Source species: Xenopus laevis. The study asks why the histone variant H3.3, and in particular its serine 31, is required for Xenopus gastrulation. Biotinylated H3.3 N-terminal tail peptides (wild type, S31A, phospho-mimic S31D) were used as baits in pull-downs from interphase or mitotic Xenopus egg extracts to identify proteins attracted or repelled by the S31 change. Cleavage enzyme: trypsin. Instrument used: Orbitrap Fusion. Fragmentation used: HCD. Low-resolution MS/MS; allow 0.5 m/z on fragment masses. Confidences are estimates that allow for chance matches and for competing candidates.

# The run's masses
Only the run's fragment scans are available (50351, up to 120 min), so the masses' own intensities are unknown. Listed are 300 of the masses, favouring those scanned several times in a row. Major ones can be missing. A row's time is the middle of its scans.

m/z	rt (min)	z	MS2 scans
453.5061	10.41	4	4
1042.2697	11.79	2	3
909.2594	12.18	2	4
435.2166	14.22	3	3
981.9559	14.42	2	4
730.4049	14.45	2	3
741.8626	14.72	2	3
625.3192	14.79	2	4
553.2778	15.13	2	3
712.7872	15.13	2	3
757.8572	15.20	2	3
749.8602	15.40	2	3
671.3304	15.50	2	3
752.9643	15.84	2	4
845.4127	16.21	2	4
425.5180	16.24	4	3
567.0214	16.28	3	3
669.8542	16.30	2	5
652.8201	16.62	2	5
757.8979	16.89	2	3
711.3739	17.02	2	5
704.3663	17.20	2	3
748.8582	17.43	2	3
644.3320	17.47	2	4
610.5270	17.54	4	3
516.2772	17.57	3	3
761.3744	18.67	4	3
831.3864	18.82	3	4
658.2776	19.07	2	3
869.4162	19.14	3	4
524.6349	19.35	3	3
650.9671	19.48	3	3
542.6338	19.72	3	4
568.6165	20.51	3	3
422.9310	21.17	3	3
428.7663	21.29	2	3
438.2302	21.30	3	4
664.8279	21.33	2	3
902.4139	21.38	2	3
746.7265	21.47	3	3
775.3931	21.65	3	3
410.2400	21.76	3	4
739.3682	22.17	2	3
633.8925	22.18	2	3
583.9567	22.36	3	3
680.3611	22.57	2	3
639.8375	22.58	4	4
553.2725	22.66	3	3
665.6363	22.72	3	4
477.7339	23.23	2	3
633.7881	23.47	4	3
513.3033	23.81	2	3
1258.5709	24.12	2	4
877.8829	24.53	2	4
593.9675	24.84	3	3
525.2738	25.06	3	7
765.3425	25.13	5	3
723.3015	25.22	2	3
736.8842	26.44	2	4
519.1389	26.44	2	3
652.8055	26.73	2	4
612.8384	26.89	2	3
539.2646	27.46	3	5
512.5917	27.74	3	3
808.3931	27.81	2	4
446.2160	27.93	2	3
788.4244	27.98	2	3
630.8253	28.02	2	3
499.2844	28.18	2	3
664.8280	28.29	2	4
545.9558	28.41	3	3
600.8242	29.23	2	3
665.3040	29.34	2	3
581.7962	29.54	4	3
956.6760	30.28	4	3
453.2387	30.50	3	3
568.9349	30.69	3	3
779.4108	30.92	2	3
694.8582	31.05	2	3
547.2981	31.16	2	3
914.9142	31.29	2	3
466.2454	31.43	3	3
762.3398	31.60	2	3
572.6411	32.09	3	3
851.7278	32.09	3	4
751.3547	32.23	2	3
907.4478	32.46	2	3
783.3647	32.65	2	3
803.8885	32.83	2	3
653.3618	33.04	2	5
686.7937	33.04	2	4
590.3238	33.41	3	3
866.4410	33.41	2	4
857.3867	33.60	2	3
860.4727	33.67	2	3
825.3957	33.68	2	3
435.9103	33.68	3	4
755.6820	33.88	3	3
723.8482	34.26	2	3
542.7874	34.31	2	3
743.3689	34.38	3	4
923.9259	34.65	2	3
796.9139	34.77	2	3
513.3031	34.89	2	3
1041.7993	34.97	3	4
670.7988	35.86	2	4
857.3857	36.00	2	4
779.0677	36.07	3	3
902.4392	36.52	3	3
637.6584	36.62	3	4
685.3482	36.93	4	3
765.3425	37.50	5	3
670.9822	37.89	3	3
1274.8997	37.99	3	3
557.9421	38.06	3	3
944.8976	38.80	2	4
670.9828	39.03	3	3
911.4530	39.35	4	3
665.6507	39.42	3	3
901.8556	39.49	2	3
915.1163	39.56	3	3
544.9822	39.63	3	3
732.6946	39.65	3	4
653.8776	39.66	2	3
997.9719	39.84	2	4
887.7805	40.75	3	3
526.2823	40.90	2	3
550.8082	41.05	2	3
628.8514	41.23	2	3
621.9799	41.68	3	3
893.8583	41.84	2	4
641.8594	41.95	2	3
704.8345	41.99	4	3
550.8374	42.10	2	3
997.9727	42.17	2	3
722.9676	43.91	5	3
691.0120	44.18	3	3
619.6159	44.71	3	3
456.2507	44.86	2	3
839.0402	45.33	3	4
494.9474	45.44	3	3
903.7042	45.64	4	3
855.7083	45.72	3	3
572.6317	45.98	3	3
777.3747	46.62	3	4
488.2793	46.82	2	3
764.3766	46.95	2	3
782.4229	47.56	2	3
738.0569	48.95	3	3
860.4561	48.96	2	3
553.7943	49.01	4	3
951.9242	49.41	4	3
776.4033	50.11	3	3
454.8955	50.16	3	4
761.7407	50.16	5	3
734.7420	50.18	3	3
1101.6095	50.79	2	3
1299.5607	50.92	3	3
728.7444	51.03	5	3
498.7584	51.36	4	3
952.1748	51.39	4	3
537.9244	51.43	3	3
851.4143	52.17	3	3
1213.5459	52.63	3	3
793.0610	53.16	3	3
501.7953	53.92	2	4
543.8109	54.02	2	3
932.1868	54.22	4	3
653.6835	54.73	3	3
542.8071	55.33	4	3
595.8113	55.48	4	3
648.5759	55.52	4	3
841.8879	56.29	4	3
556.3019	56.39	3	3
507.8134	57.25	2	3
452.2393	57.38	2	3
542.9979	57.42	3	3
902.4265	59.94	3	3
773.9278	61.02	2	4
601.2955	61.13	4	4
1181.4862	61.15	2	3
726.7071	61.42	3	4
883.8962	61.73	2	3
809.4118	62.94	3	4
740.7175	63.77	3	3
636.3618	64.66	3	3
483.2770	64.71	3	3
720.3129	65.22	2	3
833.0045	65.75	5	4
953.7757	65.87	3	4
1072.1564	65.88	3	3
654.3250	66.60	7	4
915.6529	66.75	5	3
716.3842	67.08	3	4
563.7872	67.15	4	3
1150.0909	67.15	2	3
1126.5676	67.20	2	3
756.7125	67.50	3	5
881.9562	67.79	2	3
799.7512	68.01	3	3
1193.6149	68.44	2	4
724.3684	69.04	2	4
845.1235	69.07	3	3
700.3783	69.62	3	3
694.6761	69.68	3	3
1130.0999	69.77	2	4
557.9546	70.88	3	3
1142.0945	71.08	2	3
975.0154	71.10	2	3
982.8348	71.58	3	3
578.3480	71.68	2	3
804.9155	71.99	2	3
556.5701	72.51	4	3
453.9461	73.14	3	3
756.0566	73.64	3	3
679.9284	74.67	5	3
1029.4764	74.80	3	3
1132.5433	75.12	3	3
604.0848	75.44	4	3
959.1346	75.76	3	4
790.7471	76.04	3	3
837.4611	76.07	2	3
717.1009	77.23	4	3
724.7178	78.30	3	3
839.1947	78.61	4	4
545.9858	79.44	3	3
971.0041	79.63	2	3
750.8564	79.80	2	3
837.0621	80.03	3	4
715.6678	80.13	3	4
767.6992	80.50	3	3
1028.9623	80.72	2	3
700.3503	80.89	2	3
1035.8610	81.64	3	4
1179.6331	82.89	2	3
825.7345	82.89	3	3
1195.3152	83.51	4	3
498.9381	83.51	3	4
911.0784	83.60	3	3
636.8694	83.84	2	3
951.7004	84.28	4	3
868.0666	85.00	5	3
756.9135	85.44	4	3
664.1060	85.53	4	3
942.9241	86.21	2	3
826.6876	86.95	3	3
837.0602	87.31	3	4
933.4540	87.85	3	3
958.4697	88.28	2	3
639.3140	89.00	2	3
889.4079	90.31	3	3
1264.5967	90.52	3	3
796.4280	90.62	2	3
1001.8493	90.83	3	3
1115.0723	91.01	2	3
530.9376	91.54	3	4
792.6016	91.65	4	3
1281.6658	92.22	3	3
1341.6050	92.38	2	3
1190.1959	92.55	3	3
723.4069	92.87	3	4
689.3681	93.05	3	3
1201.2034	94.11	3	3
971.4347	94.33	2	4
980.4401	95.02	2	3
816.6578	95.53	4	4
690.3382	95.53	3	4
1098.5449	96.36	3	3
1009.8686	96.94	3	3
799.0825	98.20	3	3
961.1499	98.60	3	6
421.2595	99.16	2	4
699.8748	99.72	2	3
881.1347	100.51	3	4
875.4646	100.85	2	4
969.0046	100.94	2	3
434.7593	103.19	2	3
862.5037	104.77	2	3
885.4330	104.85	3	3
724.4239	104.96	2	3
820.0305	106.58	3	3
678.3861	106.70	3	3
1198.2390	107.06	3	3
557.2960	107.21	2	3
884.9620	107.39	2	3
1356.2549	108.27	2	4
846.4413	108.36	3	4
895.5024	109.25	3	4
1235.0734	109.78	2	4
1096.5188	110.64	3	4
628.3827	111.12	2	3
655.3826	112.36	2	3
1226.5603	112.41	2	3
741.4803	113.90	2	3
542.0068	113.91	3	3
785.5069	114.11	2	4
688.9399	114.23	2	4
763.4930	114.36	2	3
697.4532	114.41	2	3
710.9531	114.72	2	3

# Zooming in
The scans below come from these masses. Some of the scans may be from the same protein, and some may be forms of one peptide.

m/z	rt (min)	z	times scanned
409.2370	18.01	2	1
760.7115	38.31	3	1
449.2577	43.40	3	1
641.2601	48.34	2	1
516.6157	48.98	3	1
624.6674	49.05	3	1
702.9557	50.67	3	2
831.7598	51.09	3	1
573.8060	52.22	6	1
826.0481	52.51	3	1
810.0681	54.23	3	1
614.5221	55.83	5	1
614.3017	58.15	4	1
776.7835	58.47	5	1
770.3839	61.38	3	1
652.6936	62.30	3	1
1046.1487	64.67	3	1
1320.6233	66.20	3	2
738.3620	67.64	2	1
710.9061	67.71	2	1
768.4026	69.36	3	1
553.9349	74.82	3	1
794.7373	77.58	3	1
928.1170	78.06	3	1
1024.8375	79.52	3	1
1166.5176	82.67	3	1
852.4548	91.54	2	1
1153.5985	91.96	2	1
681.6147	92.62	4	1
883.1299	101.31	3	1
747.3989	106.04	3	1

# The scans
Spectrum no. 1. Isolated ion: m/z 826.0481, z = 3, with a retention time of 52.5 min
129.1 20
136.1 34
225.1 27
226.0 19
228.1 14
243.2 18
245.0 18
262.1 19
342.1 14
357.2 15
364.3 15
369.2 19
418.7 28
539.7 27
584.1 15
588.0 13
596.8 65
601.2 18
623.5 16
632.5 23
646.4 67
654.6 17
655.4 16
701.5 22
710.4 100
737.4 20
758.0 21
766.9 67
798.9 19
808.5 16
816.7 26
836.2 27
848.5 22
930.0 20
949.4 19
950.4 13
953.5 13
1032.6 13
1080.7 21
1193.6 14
Interpreted peaks:
262.1	y2
225.1	b2
737.4	b6
369.2	b6++
836.2	b7
418.7	b7++
949.4	b8
539.7	b9++
596.8	b10++
646.4	b11++
710.4	b12++
766.9	b13++
848.5	b14++
245.0	y2-NH3
601.2	y5-NH3
588.0	b10-H2O++
758.0	b13-H2O++
930.0	b15++ or y15-H2O++
136.1	imm. Y
950.4	b8 isotope
Peptide call: SHFNNHVLENVQLYYNQNNE - 0.99
From: adenine phosphoribosyltransferase (XELAEV_18011708mg, A0A974DME5)

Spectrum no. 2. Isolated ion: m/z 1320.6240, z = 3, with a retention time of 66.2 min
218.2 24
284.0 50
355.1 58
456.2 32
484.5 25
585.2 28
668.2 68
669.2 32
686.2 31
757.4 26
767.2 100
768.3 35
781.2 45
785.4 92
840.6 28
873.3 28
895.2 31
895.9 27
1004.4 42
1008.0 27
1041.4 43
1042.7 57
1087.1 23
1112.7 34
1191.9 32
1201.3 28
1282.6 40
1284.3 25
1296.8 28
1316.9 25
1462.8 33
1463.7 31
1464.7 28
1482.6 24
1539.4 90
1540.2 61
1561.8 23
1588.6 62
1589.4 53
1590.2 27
Interpreted peaks:
218.2	y2
873.3	y9
1041.4	y11
1112.7	y12
1296.8	y14
284.0	b3
355.1	b4
456.2	b5
585.2	b6
686.2	b7
785.4	b8
895.2	b17++
1462.8	y16-H3PO4
668.2	b7-H2O
757.4	a8
1539.4	y31-H3PO4++ or y30++
1588.6	y31++ or b32-H3PO4++
669.2	b7-H2O isotope
Peptide call: PGEATETVPAAEQELHQPQVESAPS[Phospho]PSAPAEGAVVAEAK - 0.30; PGEATETVPAAEQELHQPQVES[Phospho]APSPSAPAEGAVVAEAK - 0.20
Too few site-determining ions to place the modification firmly.
From: Nascent polypeptide-associated complex subunit alpha isoform X1 (naca.S, A0A8J1MBE5), if the peptide is right

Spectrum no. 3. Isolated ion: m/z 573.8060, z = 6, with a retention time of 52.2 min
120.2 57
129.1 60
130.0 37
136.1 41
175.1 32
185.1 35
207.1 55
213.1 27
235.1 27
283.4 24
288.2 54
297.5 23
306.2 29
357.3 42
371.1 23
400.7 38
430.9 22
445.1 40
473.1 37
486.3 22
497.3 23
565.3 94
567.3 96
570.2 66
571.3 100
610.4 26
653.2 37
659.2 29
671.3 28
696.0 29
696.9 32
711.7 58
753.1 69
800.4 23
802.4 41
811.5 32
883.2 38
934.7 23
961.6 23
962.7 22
Interpreted peaks:
175.1	y1
288.2	y2
571.3	y5
811.5	y15++
961.6	y17++
711.7	y19+++
802.4	y22+++
570.2	b5
671.3	b6
497.3	y4-NH3
400.7	b7++ or y7++
800.4	y7 or b7
120.2	imm. F
136.1	imm. Y
Peptide call: NVREATESFASNPIHYRPVAVALDTKGPEIR - 0.90
From: a variant or close relative of Pyruvate kinase PKM (pkm, Q92122)

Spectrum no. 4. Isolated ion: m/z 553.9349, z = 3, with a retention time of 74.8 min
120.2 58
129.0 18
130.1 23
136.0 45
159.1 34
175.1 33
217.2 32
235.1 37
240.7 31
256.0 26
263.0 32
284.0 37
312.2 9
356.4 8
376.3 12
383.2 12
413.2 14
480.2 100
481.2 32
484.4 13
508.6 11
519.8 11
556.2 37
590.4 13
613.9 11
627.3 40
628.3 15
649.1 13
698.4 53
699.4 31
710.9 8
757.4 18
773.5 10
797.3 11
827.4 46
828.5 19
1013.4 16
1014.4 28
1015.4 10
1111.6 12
Interpreted peaks:
175.1	y1
312.2	y2
383.2	y3
480.2	y4
240.7	y4++
627.3	y5
698.4	y6
827.4	y7
1013.4	y8
556.2	y9++
263.0	b2
376.3	b3
235.1	a2
120.2	imm. F
159.1	imm. W
481.2	y4 isotope
628.3	y5 isotope
828.5	y7 isotope
Peptide call: FDLSSPWEAFPAHR - 0.99
From: NADH dehydrogenase [ubiquinone] iron-sulfur protein 3, mitochondrial (XELAEV_18021938mg, A0A974D1D5)

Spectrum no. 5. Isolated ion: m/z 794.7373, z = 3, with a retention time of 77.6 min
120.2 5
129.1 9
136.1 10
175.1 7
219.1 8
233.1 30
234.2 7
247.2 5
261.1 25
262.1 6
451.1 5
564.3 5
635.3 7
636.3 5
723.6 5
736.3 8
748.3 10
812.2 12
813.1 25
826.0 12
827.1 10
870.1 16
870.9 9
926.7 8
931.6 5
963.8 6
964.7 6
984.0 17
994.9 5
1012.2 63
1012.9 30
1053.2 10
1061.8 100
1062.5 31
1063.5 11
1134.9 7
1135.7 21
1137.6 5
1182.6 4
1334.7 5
Interpreted peaks:
175.1	y1
451.1	y3
564.3	y4
635.3	y5
736.3	y6
964.7	y8
748.3	y13++
812.2	y14++
870.1	y15++
926.7	y16++
984.0	y17++
1012.2	y18++
1061.8	y19++
1134.9	y20++
261.1	b2
233.1	a2
120.2	imm. F
Peptide call: IFVGNIDERTSEGEVTALFER - 0.99
From: RNA-binding protein 14 (LOC398498, Q7ZWW0)

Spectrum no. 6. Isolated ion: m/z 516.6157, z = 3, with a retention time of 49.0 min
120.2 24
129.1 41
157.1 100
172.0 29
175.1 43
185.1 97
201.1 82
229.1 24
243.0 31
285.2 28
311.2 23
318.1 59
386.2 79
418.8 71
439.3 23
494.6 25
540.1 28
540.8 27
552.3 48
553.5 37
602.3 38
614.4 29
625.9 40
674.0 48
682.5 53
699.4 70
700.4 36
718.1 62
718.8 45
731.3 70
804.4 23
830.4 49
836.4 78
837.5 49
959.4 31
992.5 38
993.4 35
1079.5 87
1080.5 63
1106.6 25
Interpreted peaks:
175.1	y1
439.3	y3
552.3	y4
699.4	y5
836.4	y6
418.8	y6++
992.5	y8
1079.5	y9
540.1	y9++
682.5	y12++
718.1	y13++
185.1	b2
157.1	a2 or y1-H2O
120.2	imm. F
700.4	y5 isotope
837.5	y6 isotope
1080.5	y9 isotope
Peptide call: IANGLSGVHFIYTR - 0.99
From: a variant or close relative of Heterogeneous nuclear ribonucleoprotein H1 L homeolog (hnrnph1.L, Q6DD57)

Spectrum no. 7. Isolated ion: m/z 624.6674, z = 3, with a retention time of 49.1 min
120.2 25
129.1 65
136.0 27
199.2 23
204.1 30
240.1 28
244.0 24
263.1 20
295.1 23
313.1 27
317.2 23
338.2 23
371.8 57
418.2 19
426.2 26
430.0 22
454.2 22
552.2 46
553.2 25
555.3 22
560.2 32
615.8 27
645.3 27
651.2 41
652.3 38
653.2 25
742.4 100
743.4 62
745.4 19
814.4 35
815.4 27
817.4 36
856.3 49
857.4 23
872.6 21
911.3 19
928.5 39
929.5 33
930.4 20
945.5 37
Interpreted peaks:
204.1	y2
317.2	y3
645.3	y6
742.4	y7
371.8	y7++
856.3	y8
872.6	y16++
454.2	b4
555.3	b5
817.4	b7
945.5	b8
129.1	y1-H2O
240.1	b2-H2O
338.2	b3-NH3
426.2	a4
743.4	y7 isotope
857.4	y8 isotope
Peptide call: KEPVTFDQANPSQILGK - 0.99
From: a variant or close relative of Phospholipase A-2-activating protein (plaa, Q6GM65)

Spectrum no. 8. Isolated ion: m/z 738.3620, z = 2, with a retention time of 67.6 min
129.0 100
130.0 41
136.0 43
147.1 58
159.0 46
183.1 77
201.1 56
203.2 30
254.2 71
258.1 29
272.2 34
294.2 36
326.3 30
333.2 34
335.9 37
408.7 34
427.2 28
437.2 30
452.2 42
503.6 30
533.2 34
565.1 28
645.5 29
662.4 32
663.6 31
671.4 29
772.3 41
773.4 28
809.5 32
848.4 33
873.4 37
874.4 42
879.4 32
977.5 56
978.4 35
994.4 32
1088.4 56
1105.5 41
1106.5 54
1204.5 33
Interpreted peaks:
147.1	y1
333.2	y2
533.2	y4
662.4	y5
848.4	y6
977.5	y7
1105.5	y8
1204.5	y9
201.1	b2
272.2	b3
129.0	y1-H2O
183.1	b2-H2O
254.2	b3-H2O
159.0	imm. W
978.4	y7 isotope
Peptide call: LSAVQEWEAEWK - 0.99
From: Coiled-coil domain-containing protein 22 (ccdc22, Q6PA15)

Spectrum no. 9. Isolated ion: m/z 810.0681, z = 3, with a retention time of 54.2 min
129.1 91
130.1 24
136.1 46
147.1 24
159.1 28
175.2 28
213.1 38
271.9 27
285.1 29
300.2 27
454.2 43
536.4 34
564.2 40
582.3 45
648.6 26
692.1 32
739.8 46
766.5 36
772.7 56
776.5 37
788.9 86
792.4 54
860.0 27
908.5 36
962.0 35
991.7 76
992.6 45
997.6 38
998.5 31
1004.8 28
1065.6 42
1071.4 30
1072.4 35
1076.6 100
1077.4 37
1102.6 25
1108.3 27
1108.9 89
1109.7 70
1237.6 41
Interpreted peaks:
147.1	y1
564.2	y6
908.5	y9
1071.4	y10
536.4	y10++
991.7	y19++
1108.9	y21++
739.8	y21+++
772.7	y22+++
213.1	b2
300.2	b3
962.0	b18++
129.1	y1-H2O
692.1	y7 or b7
860.0	b16-H2O++ or y16-H2O++
136.1	imm. Y
Peptide call: [Acetyl]-AVSM[Oxidation]ACARPLISVYSEKGESSGK - 0.90
From: Large ribosomal subunit protein uL4A (rpl4-a, P08429)

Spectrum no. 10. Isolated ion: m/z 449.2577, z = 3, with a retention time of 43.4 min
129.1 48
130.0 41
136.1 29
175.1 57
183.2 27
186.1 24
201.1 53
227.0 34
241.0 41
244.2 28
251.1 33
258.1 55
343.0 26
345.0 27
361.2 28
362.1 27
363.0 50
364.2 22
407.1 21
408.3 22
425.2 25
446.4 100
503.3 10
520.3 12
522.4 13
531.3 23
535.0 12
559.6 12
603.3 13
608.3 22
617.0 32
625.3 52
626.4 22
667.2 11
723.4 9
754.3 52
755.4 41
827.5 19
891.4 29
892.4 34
Interpreted peaks:
175.1	y1
425.2	y3
625.3	y5
754.3	y6
891.4	y7
446.4	y7++
559.6	y9++
617.0	y10++
361.2	b6++
407.1	y3-H2O
408.3	y3-NH3
520.3	y4-H2O
201.1	a2
626.4	y5 isotope
Peptide call: LDLIHESILHR - 0.99
From: Eukaryotic translation initiation factor 4 gamma 2 (NAT1, Q5KTT8)

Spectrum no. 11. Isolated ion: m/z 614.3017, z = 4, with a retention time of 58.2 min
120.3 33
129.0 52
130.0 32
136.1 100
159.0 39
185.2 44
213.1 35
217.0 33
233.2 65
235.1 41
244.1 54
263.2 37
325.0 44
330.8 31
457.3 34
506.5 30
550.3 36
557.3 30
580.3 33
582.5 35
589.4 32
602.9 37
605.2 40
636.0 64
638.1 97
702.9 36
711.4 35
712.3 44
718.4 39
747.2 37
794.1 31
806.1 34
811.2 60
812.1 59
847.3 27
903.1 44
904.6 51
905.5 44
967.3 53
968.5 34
Interpreted peaks:
244.1	y2
557.3	y5
589.4	y10++
638.1	y11++
711.4	y12++
747.2	y13++
904.6	y15++
636.0	y16+++
263.2	b2
550.3	b5
235.1	a2
120.3	imm. F
159.0	imm. W
Peptide call: FDLSSPWEAFPAHRQQPESPK - 0.99
From: NADH dehydrogenase [ubiquinone] iron-sulfur protein 3, mitochondrial (XELAEV_18021938mg, A0A974D1D5)

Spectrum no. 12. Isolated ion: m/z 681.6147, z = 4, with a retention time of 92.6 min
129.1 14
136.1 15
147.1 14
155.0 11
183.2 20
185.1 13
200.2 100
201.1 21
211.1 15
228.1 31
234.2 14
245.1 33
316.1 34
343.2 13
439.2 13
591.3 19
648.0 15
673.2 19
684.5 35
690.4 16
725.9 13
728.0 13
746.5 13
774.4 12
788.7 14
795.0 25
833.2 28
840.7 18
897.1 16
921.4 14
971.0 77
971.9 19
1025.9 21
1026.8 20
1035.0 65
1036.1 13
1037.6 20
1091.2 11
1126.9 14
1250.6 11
Interpreted peaks:
147.1	y1
234.2	y2
1037.6	y9
648.0	y11++
725.9	y12++
840.7	y14++
897.1	y15++
971.0	y16++
1035.0	y17++
690.4	y17+++
1091.2	y18++
728.0	y18+++
1126.9	y19++
228.1	b2
343.2	b3
129.1	y1-H2O
774.4	y13-H2O++
211.1	b2-NH3
200.2	a2
136.1	imm. Y
Peptide call: NLDEAIQFINDREKPLALYVFSK - 0.99
From: Aldehyde dehydrogenase (aldh3a2.S, Q6GR28)

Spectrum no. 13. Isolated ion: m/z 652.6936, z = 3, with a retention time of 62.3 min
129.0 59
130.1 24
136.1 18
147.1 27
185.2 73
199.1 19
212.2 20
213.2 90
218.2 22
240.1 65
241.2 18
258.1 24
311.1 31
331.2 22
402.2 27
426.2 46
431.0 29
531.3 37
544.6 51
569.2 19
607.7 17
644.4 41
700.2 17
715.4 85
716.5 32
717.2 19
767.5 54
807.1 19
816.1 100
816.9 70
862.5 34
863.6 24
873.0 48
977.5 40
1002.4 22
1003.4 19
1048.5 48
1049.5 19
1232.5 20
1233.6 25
Interpreted peaks:
147.1	y1
431.0	y3
1002.4	y8
1232.5	y10
717.2	y12++
767.5	y13++
816.1	y14++
213.2	b2
212.2	b4++
129.0	y1-H2O
607.7	y10-H2O++
807.1	y14-H2O++
185.2	a2
544.6	y14+++ or y4
Peptide call: VLLPTSLTEEEEALQRK - 0.99
From: Negative elongation factor E (nelfe.L, Q32NN7)

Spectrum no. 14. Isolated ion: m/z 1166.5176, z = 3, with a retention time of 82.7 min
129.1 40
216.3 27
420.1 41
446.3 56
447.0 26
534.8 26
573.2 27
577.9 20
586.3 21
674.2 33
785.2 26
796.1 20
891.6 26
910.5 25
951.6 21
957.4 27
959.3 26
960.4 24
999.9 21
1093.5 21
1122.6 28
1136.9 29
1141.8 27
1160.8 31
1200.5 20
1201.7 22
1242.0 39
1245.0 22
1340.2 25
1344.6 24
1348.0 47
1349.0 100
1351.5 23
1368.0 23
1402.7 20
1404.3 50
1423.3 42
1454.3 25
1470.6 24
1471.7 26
Interpreted peaks:
420.1	y3
785.2	y6
959.3	y8
1348.0	y24++
446.3	b4
674.2	b6
129.1	y1-H2O
Peptide call: TSEQLDQPISACSFNHNGNIFAYSSSYDWSK isolated at M+1 - 0.80; TSEQLDQPISACSFNHN[Deamidated]GNIFAYSSSYDWSK - 0.05
From: Rae1 protein homolog (XELAEV_18043499mg, A0A974H2F2)

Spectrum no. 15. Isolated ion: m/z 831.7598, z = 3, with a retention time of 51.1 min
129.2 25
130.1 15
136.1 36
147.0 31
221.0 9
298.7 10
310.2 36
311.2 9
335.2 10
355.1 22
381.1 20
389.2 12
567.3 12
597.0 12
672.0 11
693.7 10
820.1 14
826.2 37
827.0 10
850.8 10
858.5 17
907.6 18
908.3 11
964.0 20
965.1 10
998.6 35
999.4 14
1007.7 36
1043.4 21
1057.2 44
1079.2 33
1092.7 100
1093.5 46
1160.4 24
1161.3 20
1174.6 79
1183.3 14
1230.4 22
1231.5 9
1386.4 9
Interpreted peaks:
147.0	y1
310.2	y2
381.1	y3
567.3	y5
597.0	y10++
858.5	b8
850.8	b15++
964.0	b17++
1007.7	b18++
1057.2	b19++
1092.7	b20++
1174.6	b21++
998.6	b18-H2O++
907.6	y8 or b16++
136.1	imm. Y
Peptide call: RVTEEGGELSNEERNLLSVAYK - 0.90
From: 14-3-3 protein zeta (ywhaz, Q91896)

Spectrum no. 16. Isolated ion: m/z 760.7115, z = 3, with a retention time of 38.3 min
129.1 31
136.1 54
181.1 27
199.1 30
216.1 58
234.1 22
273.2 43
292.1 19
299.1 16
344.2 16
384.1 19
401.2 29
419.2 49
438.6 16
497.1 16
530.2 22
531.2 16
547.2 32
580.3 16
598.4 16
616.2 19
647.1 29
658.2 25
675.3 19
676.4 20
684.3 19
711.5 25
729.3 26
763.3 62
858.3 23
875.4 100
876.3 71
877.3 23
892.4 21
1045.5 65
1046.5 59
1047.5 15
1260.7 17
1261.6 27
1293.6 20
Interpreted peaks:
234.1	y2
419.2	y4
547.2	y5
675.3	y6
875.4	y8
1045.5	y10
1260.7	y12
216.1	b2
273.2	b3
401.2	b4
616.2	b6
729.3	b7
892.4	b8
647.1	b12++
129.1	y1-H2O
344.2	y3-H2O
530.2	y5-NH3
658.2	y6-NH3
199.1	b2-NH3
384.1	b4-NH3
136.1	imm. Y
876.3	y8 isotope
Peptide call: SQGQSQLYQSQGLLSQQGQSK - 0.99
From: Eukaryotic translation initiation factor 4 gamma 2 (NAT1, Q5KTT8)

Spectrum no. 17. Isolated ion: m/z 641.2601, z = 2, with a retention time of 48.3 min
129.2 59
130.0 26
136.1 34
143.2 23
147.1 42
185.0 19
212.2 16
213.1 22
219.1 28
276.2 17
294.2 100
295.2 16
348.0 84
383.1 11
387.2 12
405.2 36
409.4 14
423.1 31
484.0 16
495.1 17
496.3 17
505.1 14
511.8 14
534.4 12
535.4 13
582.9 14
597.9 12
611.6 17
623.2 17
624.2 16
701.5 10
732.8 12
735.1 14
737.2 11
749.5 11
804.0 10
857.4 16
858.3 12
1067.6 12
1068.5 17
Interpreted peaks: none
Peptide call: unidentified

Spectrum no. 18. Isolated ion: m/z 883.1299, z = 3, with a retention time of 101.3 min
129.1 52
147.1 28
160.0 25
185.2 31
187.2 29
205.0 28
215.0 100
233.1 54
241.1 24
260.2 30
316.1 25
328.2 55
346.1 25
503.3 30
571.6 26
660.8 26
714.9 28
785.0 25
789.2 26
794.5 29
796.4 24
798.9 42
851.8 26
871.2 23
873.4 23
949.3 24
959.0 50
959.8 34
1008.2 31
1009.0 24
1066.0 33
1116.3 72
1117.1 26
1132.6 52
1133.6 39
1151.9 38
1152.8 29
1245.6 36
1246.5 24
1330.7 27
Interpreted peaks:
147.1	y1
260.2	y2
503.3	y5
1132.6	y11
1245.6	y12
851.8	y16++
959.0	y18++
1008.2	y19++
1066.0	y20++
1116.3	y21++
1151.9	y22++
233.1	b2
346.1	b3
129.1	y1-H2O
215.0	b2-H2O
328.2	b3-H2O
205.0	a2
785.0	b15-H2O++ or y15-H2O++
1133.6	y11 isotope
1246.5	y12 isotope
Peptide call: MTLATDVTLDDLILAKDDLSGADIK - 0.99
From: 26S proteasome regulatory subunit 4 (XELAEV_18039531mg, A0A974C7R6)

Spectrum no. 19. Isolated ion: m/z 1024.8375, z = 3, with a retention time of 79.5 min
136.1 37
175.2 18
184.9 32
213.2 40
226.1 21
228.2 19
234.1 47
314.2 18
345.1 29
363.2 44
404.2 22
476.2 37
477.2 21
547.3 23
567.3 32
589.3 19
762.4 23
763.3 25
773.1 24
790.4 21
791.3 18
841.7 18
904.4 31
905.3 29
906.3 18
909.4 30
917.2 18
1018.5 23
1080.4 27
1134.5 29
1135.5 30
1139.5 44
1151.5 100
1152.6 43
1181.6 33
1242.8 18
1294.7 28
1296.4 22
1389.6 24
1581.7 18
Interpreted peaks:
234.1	y2
363.2	y3
476.2	y4
547.3	y5
762.4	y7
909.4	y8
1151.5	y10
213.2	b2
314.2	b3
904.4	b8
1242.8	b12
345.1	y3-H2O
1134.5	y10-NH3
790.4	b7 or b15++
136.1	imm. Y
1152.6	y10 isotope
Peptide call: VITAQYNNPAGLYSSDNIQNFNTALESK - 0.90
From: PDZ and LIM domain protein 1 (XELAEV_18004505mg, A0A8J0PSM3)

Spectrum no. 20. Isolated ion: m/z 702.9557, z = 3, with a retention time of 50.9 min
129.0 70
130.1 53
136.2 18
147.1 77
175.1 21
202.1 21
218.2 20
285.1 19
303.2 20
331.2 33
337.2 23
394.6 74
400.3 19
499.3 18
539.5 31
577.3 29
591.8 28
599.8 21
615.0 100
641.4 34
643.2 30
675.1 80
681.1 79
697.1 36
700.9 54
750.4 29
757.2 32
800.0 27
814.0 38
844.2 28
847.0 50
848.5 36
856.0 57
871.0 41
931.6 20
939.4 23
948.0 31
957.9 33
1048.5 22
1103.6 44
Interpreted peaks: none
Peptide call: none found

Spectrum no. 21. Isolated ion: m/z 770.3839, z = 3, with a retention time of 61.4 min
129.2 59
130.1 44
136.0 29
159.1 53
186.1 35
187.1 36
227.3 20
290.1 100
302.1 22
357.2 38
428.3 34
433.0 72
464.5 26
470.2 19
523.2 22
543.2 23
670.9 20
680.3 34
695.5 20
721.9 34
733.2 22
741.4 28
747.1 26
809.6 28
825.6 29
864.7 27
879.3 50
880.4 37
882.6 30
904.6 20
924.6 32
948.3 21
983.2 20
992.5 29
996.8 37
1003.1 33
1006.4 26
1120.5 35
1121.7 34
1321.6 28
Interpreted peaks:
357.2	y3
428.3	y4
543.2	y5
680.3	y6
879.3	y8
992.5	y9
1120.5	y10
825.6	y15++
882.6	y16++
996.8	y18++
433.0	b3
290.1	a2
159.1	imm. W
880.4	y8 isotope
Peptide call: MWDLNSNQSIQIAQHDAPIK - 0.99
From: a variant or close relative of Rae1 protein homolog (XELAEV_18043499mg, A0A974H2F2)

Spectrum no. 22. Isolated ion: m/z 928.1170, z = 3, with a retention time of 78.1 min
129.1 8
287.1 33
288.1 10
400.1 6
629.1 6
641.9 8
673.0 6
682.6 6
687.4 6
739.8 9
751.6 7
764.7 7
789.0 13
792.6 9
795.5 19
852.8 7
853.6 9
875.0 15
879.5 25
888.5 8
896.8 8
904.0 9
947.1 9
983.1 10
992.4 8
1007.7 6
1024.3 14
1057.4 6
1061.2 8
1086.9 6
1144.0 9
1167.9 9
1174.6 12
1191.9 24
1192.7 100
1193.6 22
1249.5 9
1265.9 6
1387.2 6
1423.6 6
Interpreted peaks:
792.6	y7
879.5	y8
992.4	y9
1192.7	y11
1144.0	y22++
1191.9	y23++
287.1	b2
400.1	b3
129.1	y1-H2O
1174.6	y11-H2O
795.5	y23+++ or b15++
1193.6	y11 isotope
Peptide call: [Acetyl]-MLLPSSGPHGPSEEETVLSMAETGRK - 0.90
From: GTPase activating protein (SH3 domain) binding protein 1 L homeolog isoform X1 (g3bp1.L, A0A8J0UF42)

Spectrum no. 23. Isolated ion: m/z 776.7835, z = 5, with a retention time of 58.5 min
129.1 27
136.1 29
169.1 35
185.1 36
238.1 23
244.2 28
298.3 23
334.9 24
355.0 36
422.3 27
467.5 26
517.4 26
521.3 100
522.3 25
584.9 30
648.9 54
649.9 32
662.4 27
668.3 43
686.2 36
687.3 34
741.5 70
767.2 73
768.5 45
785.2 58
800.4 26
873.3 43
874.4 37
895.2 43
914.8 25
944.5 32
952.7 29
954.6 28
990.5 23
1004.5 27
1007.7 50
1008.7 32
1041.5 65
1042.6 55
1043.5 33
Interpreted peaks:
517.4	y5
873.3	y9
944.5	y10
1041.5	y11
521.3	y11++
648.9	y14++
952.7	y28+++
355.0	b4
584.9	b6
686.2	b7
785.2	b8
1007.7	b19++
129.1	y1-H2O
767.2	b8-H2O
Peptide call: PGEATETVPAAEQELHQPQVESAPSPSAPAEGAVVAEAK - 0.90
From: Nascent polypeptide-associated complex subunit alpha isoform X1 (naca.S, A0A8J1MBE5)

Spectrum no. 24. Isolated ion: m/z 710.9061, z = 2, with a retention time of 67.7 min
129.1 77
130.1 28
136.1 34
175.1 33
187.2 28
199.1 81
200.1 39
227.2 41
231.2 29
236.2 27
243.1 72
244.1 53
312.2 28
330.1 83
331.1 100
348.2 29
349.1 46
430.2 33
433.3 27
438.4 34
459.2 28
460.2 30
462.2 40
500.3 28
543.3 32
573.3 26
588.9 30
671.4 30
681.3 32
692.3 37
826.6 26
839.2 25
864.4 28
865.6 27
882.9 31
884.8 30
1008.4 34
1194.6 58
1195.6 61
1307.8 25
Interpreted peaks:
331.1	y3
430.2	y4
864.4	y8
1008.4	y10
1194.6	y12
1307.8	y13
227.2	b2
129.1	y1-H2O
199.1	a2
Peptide call: ILGEGSFSTVVLAK - 0.90
From: 3-phosphoinositide-dependent protein kinase 1 (XELAEV_18045254mg, A0A974C027)

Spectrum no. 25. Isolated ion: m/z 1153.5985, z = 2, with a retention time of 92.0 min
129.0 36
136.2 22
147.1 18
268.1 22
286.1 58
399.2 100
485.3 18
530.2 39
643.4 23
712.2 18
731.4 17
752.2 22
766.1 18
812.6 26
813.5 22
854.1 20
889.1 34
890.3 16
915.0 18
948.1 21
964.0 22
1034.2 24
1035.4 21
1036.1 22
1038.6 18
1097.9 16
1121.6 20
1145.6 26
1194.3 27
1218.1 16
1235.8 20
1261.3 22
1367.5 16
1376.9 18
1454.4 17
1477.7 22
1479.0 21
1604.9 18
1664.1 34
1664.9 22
Interpreted peaks:
147.1	y1
1034.2	y10
1477.7	y14
1664.1	y16
889.1	y17++
286.1	b3
399.2	b4
530.2	b5
643.4	b6
129.0	y1-H2O
268.1	b3-H2O
712.2	b7-H2O
Peptide call: [Acetyl]-ATAIMLSVDSIKLENGQSTSAK - 0.90
From: Poly(U)-binding-splicing factor PUF60 isoform X1 (puf60.L, A0A8J0VKP7)

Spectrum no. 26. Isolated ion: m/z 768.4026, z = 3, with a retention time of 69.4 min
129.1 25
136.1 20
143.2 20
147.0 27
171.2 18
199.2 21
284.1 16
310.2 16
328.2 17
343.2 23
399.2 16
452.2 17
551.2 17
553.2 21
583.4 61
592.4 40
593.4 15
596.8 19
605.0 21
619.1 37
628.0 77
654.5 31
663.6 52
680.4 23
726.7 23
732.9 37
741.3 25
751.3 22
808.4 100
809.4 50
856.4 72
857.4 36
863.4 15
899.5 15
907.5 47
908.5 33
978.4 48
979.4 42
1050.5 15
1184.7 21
Interpreted peaks:
147.0	y1
452.2	y4
680.4	y6
751.3	y7
808.4	y8
907.5	y9
978.4	y10
343.2	b3
553.2	b5
741.3	b7
856.4	b8
592.4	b11++
628.0	b12++
663.6	b13++
583.4	b11-H2O++
654.5	b6 or b13-H2O++
809.4	y8 isotope
857.4	b8 isotope
908.5	y9 isotope
Peptide call: RVSPLTSDPTEAAAVGAVEASFK - 0.99
From: a variant or close relative of Pyruvate kinase PKM (pkm, Q92122)

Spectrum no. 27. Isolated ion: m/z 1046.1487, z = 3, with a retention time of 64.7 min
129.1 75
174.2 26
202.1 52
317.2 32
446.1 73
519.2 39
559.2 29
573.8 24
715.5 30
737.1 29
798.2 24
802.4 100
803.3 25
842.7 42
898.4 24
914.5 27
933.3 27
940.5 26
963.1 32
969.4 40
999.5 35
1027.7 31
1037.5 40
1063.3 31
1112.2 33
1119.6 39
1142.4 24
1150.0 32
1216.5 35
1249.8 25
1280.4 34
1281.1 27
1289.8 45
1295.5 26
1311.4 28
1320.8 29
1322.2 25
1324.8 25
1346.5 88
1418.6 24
Interpreted peaks:
519.2	y5
802.4	y8
1119.6	y11
933.3	y18++
1112.2	y21++
1289.8	y24++
1346.5	y25++
202.1	b2
317.2	b3
446.1	b4
559.2	b5
914.5	b8
1142.4	b10
1216.5	b22++
129.1	y1-H2O
1418.6	y14-H2O
174.2	a2
1281.1	y24-NH3++ or y24-H2O++
803.3	y8 isotope
Peptide call: NSDEIQNIVEETKLSDSDTSEPSVAEDGK - 0.90
From: Band 4.1-like protein 2 isoform X1 (epb41l2.L, A0A8J1KNI1)

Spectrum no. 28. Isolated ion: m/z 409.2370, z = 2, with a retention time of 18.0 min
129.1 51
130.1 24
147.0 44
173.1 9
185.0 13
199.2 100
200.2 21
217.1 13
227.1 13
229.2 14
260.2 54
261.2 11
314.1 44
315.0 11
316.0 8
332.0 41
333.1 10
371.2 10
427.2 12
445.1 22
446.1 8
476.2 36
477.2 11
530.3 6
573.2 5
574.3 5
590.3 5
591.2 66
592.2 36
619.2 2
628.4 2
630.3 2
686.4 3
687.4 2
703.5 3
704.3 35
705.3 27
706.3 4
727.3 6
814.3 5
Interpreted peaks: none
Peptide call: no confident match

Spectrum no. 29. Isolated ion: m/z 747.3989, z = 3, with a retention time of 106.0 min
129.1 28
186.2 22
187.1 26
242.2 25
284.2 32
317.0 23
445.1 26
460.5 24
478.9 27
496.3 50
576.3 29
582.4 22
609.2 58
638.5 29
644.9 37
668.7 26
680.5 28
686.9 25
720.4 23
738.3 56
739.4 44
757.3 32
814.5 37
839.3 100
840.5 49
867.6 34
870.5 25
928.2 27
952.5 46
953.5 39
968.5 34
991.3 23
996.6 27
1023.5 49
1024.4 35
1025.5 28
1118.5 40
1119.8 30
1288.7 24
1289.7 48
Interpreted peaks:
496.3	y4
609.2	y5
738.3	y6
839.3	y7
952.5	y8
1023.5	y9
1118.5	b10
1288.7	b12
644.9	b12++
445.1	b4-NH3
870.5	b8-H2O
840.5	y7 isotope
1024.4	y9 isotope
Peptide call: AKDFSIILDDVAITELSFSR - 0.90
From: a variant or close relative of Prohibitin (phb2.S, Q6DEB3)

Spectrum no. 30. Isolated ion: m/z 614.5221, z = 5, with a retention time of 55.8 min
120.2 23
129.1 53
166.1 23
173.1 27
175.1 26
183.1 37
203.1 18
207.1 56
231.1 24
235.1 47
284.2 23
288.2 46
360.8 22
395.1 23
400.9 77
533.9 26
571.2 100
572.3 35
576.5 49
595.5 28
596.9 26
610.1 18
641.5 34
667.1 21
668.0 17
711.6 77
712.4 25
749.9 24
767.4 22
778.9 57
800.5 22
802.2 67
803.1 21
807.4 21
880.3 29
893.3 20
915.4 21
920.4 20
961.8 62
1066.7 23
Relative to scan 3, the neutral mass is about 369.22 Da lighter. The peaks in common include that scan's y1, y2, y5, y17++ and y19+++.
Interpreted peaks:
175.1	y1
288.2	y2
571.2	y5
800.5	y7
400.9	y7++
915.4	y8
893.3	y16++
961.8	y17++
641.5	y17+++
1066.7	y19++
711.6	y19+++
778.9	y21+++
880.3	y24+++
183.1	b2-H2O
284.2	b3-H2O
920.4	b9-NH3
173.1	a2
802.2	y22+++ or b14++
120.2	imm. F
572.3	y5 isotope
Peptide call: EATESFASNPIHYRPVAVALDTKGPEIR - 0.90
From: a variant or close relative of Pyruvate kinase PKM (pkm, Q92122)

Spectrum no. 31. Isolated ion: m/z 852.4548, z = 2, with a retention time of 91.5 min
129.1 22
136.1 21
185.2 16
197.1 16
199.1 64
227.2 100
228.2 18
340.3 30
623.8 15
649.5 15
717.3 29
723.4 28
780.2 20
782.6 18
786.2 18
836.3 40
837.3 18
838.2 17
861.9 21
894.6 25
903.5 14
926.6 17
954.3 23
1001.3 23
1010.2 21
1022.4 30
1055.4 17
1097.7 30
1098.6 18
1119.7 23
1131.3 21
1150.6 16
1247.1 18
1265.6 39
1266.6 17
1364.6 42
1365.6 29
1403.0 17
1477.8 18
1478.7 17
Interpreted peaks:
723.4	y7
836.3	y8
1022.4	y9
1150.6	y10
1265.6	y11
1364.6	y12
1477.8	y13
227.2	b2
340.3	b3
129.1	y1-H2O
199.1	a2
837.3	y8 isotope
1266.6	y11 isotope
1365.6	y12 isotope
1478.7	y13 isotope
Peptide call: ILLVDQWIETGGTMK - 0.99
From: adenine phosphoribosyltransferase (XELAEV_18011708mg, A0A974DME5)

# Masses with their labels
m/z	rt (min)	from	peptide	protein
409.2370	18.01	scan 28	unknown	-
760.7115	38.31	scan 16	SQGQSQLYQSQGLLSQQGQSK	NAT1
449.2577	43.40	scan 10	LDLIHESILHR	NAT1
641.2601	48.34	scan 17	unknown	-
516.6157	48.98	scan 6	IANGLSGVHFIYTR	a variant or close relative of hnrnph1.L
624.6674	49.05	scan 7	KEPVTFDQANPSQILGK	a variant or close relative of plaa
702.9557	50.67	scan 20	unknown	-
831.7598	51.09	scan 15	RVTEEGGELSNEERNLLSVAYK	ywhaz
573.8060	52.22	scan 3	NVREATESFASNPIHYRPVAVALDTKGPEIR	a variant or close relative of pkm
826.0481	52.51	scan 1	SHFNNHVLENVQLYYNQNNE	adenine phosphoribosyltransferase (A0A974DME5)
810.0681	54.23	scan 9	[Acetyl]-AVSM[Oxidation]ACARPLISVYSEKGESSGK	rpl4-a
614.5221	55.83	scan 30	EATESFASNPIHYRPVAVALDTKGPEIR	a variant or close relative of pkm
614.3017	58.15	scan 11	FDLSSPWEAFPAHRQQPESPK	NADH dehydrogenase [ubiquinone] iron-sulfur protein 3, mitochondrial (A0A974D1D5)
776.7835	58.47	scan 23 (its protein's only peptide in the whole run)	PGEATETVPAAEQELHQPQVESAPSPSAPAEGAVVAEAK	naca.S (rests on one peptide)
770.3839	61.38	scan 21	MWDLNSNQSIQIAQHDAPIK	a variant or close relative of Rae1 protein homolog (A0A974H2F2)
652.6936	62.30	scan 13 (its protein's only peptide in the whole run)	VLLPTSLTEEEEALQRK	nelfe.L (rests on one peptide)
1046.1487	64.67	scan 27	NSDEIQNIVEETKLSDSDTSEPSVAEDGK	epb41l2.L
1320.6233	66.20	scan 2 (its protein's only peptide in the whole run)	PGEATETVPAAEQELHQPQVESAPS[Phospho]PSAPAEGAVVAEAK (only a guess)	naca.S, if the peptide is right (rests on one peptide)
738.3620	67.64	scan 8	LSAVQEWEAEWK	ccdc22
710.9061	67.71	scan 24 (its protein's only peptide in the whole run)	ILGEGSFSTVVLAK	3-phosphoinositide-dependent protein kinase 1 (A0A974C027) (rests on one peptide)
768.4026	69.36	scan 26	RVSPLTSDPTEAAAVGAVEASFK	a variant or close relative of pkm
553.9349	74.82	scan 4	FDLSSPWEAFPAHR	NADH dehydrogenase [ubiquinone] iron-sulfur protein 3, mitochondrial (A0A974D1D5)
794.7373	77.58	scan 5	IFVGNIDERTSEGEVTALFER	RNA-binding protein 14 (Q7ZWW0)
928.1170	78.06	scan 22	[Acetyl]-MLLPSSGPHGPSEEETVLSMAETGRK	g3bp1.L
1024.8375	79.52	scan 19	VITAQYNNPAGLYSSDNIQNFNTALESK	PDZ and LIM domain protein 1 (A0A8J0PSM3)
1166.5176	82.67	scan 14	TSEQLDQPISACSFNHNGNIFAYSSSYDWSK isolated at M+1 (modification uncertain)	Rae1 protein homolog (A0A974H2F2)
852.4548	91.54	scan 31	ILLVDQWIETGGTMK	adenine phosphoribosyltransferase (A0A974DME5)
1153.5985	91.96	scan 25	[Acetyl]-ATAIMLSVDSIKLENGQSTSAK	puf60.L
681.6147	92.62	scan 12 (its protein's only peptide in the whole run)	NLDEAIQFINDREKPLALYVFSK	aldh3a2.S (rests on one peptide)
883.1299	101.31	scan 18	MTLATDVTLDDLILAKDDLSGADIK	26S proteasome regulatory subunit 4 (A0A974C7R6)
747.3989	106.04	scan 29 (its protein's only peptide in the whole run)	AKDFSIILDDVAITELSFSR	a variant or close relative of phb2.S (rests on one peptide)

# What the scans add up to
- Scans 1 and 31: 2 peptides of adenine phosphoribosyltransferase (XELAEV_18011708mg, A0A974DME5). These scans cover residues 173-187 and 233-252 of its 252 residues.
- Scans 3, 26 and 30: 3 peptides of Pyruvate kinase PKM (pkm, Q92122) or of its close relatives.
- Scans 4 and 11: 2 peptides of NADH dehydrogenase [ubiquinone] iron-sulfur protein 3, mitochondrial (XELAEV_18021938mg, A0A974D1D5). These scans cover residues 224-244 of its 251 residues.
- Scans 10 and 16: 2 peptides of Eukaryotic translation initiation factor 4 gamma 2 (NAT1, Q5KTT8). These scans cover residues 225-235 and 437-457 of its 903 residues.
- Scans 14 and 21: 2 peptides of Rae1 protein homolog (XELAEV_18043499mg, A0A974H2F2) or of its close relatives.